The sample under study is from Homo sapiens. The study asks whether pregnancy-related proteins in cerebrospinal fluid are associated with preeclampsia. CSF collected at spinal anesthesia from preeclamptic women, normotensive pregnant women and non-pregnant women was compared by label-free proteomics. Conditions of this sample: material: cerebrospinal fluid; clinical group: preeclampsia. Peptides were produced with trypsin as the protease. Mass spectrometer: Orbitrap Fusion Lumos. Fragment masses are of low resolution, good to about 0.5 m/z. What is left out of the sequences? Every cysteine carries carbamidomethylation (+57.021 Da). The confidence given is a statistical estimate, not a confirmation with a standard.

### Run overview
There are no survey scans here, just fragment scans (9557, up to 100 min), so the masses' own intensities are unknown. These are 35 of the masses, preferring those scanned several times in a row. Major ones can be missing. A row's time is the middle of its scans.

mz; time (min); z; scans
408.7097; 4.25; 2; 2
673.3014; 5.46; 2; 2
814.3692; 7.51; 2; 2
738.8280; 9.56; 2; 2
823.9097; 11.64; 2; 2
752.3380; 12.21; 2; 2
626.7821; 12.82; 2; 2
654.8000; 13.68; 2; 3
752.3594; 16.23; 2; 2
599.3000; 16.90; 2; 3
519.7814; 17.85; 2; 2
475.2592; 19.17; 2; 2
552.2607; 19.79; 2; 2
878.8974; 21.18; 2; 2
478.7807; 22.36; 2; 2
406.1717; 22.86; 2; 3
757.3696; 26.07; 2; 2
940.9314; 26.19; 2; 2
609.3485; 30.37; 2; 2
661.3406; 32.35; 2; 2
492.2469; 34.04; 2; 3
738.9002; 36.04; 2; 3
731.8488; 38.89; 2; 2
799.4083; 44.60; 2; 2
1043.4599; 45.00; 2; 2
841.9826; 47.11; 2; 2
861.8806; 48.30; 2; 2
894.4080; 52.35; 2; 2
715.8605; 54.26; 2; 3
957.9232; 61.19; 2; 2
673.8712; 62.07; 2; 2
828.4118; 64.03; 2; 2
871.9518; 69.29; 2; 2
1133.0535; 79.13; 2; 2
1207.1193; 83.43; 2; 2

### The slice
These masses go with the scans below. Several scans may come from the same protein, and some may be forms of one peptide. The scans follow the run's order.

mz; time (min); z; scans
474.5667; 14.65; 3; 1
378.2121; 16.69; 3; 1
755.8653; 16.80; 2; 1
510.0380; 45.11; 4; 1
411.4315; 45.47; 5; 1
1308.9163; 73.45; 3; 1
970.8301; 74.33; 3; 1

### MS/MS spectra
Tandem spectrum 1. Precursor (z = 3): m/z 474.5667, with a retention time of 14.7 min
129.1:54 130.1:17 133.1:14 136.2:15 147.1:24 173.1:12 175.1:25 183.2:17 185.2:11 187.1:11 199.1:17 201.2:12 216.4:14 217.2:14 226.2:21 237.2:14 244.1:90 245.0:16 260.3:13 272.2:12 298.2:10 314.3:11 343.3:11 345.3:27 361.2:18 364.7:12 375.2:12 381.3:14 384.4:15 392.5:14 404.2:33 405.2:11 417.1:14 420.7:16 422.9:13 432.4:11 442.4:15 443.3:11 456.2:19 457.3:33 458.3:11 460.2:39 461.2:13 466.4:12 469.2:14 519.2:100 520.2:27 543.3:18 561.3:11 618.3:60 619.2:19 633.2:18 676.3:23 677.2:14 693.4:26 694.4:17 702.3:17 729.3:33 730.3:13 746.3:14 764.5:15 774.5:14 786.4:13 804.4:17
Fragment assignments: y1+ +R (175.1), y2+ +P (272.2), y4+ +MG (460.2), y5+ +T (561.3), y6+ +G (618.3), b2+ +TA (173.1), b8+ (804.4), b8-H2O+ (786.4), y4+ isotope (461.2), y6+ isotope (619.2)
Suggested sequence: TALSM(+15.99)GLNGTMGPR
Confidence: high
Other possibilities: KMTVTDQVNCPK as its M+1 isotope, very low
Different peptides fit this precursor.

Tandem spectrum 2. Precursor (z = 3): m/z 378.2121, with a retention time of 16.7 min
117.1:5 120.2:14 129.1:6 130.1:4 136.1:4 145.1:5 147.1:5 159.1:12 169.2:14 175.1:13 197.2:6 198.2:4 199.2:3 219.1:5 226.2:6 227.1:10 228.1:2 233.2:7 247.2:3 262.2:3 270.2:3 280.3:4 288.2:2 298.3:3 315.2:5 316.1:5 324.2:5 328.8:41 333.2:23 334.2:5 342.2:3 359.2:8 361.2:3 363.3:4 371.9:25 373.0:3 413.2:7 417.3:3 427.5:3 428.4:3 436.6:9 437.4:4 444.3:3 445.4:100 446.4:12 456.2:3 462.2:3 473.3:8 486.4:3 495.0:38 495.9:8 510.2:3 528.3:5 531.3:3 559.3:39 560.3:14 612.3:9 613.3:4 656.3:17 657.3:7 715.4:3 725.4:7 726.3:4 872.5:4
Fragment assignments: y1+ +R (175.1), y2+ +S (262.2), y3+ +P (359.2), y4+ +N (473.3), y5++ +R (315.2), y6++ +L (371.9), y7++ +F (445.4), y8++ +V (495.0), b2+ +GS (145.1), y5-NH3+ (612.3), a2+ (117.1), b8++ or y7-H2O++ (436.6), immonium F (120.2), y5-NH3+ isotope (613.3)
Suggested sequence: GSVFLRNPSR
Confidence: very high

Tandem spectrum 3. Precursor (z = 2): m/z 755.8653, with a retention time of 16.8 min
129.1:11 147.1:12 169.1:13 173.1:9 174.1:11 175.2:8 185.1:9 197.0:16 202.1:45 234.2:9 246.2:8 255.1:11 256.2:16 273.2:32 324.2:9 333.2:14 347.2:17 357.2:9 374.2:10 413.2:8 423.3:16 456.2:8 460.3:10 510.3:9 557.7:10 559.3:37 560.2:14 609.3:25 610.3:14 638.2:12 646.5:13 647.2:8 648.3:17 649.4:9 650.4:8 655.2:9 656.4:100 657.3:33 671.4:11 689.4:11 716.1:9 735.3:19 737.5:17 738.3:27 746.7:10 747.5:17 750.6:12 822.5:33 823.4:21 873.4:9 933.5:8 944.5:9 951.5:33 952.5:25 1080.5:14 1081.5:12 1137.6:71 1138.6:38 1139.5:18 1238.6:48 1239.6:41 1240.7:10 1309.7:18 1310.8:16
Fragment assignments: y1+ +K (147.1), y2+ +V (246.2), y3+ +T (347.2), y4+ +L (460.3), y6+ +TS (648.3), y7+ +S (735.3), y8+ +S (822.5), y9+ +E (951.5), y10+ +E (1080.5), y11+ +G (1137.6), y12+ +T (1238.6), y13+ +A (1309.7), y13++ (655.2), b2+ +NS (202.1), b3+ +A (273.2), b4+ +T (374.2), b6+ +GE (560.2), y1-H2O+ (129.1), y9-H2O+ (933.5), b2-NH3+ (185.1), b3-H2O+ (255.1), b3-NH3+ (256.2), b4-NH3+ (357.2), b5-H2O+ (413.2), a2+ (174.1), y6+ isotope (649.4), y8+ isotope (823.4), y9+ isotope (952.5), y10+ isotope (1081.5), y11+ isotope (1138.6), y12+ isotope (1239.6), y13+ isotope (1310.8)
Suggested sequence: NSATGEESSTSLTVK
Confidence: very high

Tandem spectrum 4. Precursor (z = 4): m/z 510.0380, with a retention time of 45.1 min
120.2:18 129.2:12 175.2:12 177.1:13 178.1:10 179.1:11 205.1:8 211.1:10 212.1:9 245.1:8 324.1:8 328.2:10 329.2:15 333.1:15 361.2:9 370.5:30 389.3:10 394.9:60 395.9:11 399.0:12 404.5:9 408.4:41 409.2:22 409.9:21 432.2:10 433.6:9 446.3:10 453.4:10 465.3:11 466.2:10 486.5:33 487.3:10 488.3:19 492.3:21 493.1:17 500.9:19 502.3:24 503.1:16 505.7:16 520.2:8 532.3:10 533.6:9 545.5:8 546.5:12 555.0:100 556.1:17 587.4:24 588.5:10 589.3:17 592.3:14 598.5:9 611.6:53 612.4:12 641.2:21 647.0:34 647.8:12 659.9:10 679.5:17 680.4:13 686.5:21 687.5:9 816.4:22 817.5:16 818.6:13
Fragment assignments: y1+ +R (175.2), y3+ +SV (361.2), y4+ +M (492.3), y5+ +P (589.3), y8++ +LRL (486.5), y9++ +H (555.0), y9+++ (370.5), y10++ +L (611.6), y10+++ (408.4), y15+++ (647.0), b4+ (532.3), b5+ +F (679.5), b6+ +H (816.4), b7++ +L (465.3), precursor-H2O++++ (505.7), immonium F (120.2)
Suggested sequence: VFREFHLHLRLPMSVR
Confidence: very high

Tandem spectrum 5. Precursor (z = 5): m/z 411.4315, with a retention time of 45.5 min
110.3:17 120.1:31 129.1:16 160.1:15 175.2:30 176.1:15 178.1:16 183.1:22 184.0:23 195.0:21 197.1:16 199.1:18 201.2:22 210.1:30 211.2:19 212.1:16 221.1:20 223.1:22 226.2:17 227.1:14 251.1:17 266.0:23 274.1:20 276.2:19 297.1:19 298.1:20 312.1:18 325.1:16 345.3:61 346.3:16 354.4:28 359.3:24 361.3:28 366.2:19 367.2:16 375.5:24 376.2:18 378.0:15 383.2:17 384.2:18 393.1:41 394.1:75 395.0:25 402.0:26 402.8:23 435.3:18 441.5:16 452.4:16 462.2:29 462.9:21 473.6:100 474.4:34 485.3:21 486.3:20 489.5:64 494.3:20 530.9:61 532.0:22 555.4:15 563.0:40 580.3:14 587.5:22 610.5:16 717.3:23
Relative to scan 4, the neutral mass is about 16.00 Da heavier. Shared peaks include that scan's y1+ and y3+. Moved by the same mass, divided by the ion's charge: that scan's y8++ to 494.3, y9++ to 563.0.
Fragment assignments: y1+ +R (175.2), y2+ +V (274.1), y3+ +S (361.3), y8++ (494.3), y9++ +H (563.0), b9+++ (394.1), immonium F (120.1)
Suggested sequence: VFREFHLHLRLPM(+15.99)SVR
Confidence: high

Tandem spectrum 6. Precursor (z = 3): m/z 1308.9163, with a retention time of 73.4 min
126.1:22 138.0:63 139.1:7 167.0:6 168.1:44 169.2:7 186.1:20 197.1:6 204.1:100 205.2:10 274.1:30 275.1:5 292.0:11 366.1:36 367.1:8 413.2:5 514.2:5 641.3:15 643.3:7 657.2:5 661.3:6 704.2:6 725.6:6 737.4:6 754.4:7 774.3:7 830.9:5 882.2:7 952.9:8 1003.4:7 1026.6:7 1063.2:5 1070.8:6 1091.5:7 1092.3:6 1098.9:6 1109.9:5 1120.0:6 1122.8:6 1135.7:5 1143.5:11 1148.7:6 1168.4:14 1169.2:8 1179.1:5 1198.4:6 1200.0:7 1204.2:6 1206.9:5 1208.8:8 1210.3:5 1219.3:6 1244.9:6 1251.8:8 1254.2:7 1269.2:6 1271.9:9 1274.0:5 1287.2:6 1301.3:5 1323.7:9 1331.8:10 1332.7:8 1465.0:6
Fragment assignments: y3+ +THR (413.2), y5+ +PM (641.3), y6+ +L (754.4), y9+ +GQS (1026.6), y11+ +MN (1271.9), y19++ (1168.4), y22++ +PET (1331.8), b6+ (661.3), b7+ +I (774.3), b10+ +LTC (1148.7), y10-H2O+ (1122.8)
Suggested sequence: EAMETVILTCDPETPDTSYQWWMNGQSLPMTHR
Confidence: high

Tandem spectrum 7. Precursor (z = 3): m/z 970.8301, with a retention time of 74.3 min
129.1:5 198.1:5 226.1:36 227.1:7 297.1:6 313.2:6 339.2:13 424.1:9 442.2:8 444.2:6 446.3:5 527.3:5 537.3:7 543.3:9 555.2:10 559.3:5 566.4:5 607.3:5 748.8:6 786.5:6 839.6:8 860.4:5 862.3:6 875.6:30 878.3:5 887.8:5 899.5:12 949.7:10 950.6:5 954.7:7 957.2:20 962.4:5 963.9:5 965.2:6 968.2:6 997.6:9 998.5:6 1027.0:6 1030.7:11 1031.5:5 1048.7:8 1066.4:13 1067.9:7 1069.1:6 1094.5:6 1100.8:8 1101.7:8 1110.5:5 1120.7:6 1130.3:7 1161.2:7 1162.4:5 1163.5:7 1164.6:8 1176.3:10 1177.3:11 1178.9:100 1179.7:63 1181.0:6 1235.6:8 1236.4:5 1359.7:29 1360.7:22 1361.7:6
Fragment assignments: y5+ (543.3), y8+ +FGD (862.3), y9+ +S (949.7), y10+ +V (1048.7), y11+ +D (1163.5), y13+ +PV (1359.7), y17++ (875.6), y18++ +Y (957.2), y19++ +F (1030.7), y20++ +A (1066.4), y22++ +PQ (1178.9), y23++ +L (1235.6), y25+++ +PQ(+0.98) (899.5), b3+ +QSP (313.2), b4+ +Q(+0.98) (442.2), b5+ +L (555.2), b9+ (998.5), b2-H2O+ (198.1), b4-H2O+ (424.1), b5-H2O+ (537.3), b22-NH3++ (1176.3), a5+ (527.3), y9+ isotope (950.6), y13+ isotope (1360.7)
Suggested sequence: QSPQ(+0.98)LPQAFYPVGHPVDVSFGDLLAAR
Confidence: low
Other possibilities: Q(+0.98)SPQLPQAFYPVGHPVDVSFGDLLAAR, very low
Same sequence; the site is what is uncertain.

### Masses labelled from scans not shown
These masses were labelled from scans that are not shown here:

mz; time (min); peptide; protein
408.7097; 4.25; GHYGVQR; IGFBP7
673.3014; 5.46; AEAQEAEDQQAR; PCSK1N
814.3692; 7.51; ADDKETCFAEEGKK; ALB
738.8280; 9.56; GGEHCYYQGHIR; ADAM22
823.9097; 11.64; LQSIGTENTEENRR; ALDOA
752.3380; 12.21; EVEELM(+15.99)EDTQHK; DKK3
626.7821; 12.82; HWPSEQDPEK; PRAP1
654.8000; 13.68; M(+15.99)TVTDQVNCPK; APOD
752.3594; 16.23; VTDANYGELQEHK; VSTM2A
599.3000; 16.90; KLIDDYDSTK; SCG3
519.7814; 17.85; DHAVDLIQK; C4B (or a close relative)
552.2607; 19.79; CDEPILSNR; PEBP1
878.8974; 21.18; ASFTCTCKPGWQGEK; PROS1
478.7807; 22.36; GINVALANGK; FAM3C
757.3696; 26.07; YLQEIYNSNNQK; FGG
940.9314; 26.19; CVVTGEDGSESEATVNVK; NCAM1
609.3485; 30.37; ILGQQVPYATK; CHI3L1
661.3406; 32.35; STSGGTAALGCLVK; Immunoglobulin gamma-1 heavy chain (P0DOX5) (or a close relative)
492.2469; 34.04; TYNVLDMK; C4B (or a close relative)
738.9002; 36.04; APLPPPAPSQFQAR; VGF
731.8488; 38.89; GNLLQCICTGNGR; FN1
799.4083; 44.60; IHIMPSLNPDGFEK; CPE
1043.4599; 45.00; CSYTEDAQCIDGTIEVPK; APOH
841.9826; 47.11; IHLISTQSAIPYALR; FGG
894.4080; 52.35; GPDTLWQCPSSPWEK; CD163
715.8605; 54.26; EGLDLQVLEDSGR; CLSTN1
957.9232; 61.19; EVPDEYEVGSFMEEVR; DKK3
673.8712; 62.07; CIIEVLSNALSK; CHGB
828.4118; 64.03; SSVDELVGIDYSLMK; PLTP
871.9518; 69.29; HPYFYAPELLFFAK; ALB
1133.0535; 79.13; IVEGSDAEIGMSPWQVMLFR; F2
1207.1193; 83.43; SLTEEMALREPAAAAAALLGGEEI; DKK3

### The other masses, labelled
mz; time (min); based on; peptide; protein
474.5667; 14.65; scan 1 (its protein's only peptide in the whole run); TALSM(+15.99)GLNGTMGPR; ATXN7L2 (rests on one peptide)
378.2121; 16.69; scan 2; GSVFLRNPSR; C4B (or a close relative)
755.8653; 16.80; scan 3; NSATGEESSTSLTVK; PSG2
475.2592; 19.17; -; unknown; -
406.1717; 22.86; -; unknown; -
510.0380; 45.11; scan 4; VFREFHLHLRLPMSVR; C4B (or a close relative)
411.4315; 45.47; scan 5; VFREFHLHLRLPM(+15.99)SVR; C4B (or a close relative)
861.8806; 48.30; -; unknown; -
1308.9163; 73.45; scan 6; EAMETVILTCDPETPDTSYQWWMNGQSLPMTHR; PSG2
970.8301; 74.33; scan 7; QSPQ(+0.98)LPQAFYPVGHPVDVSFGDLLAAR (site uncertain); PAM

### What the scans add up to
- Scans 2, 4 and 5: 2 peptides of Complement C4-B (C4B, P0C0L5). These scans cover residues 54-63 and 829-844 of its 1744 residues. Each could also come from a close relative.
- Scans 3 and 6: 2 peptides of Pregnancy-specific beta-1-glycoprotein 2 (PSG2, P11465). These scans cover residues 160-192 and 305-319 of its 335 residues.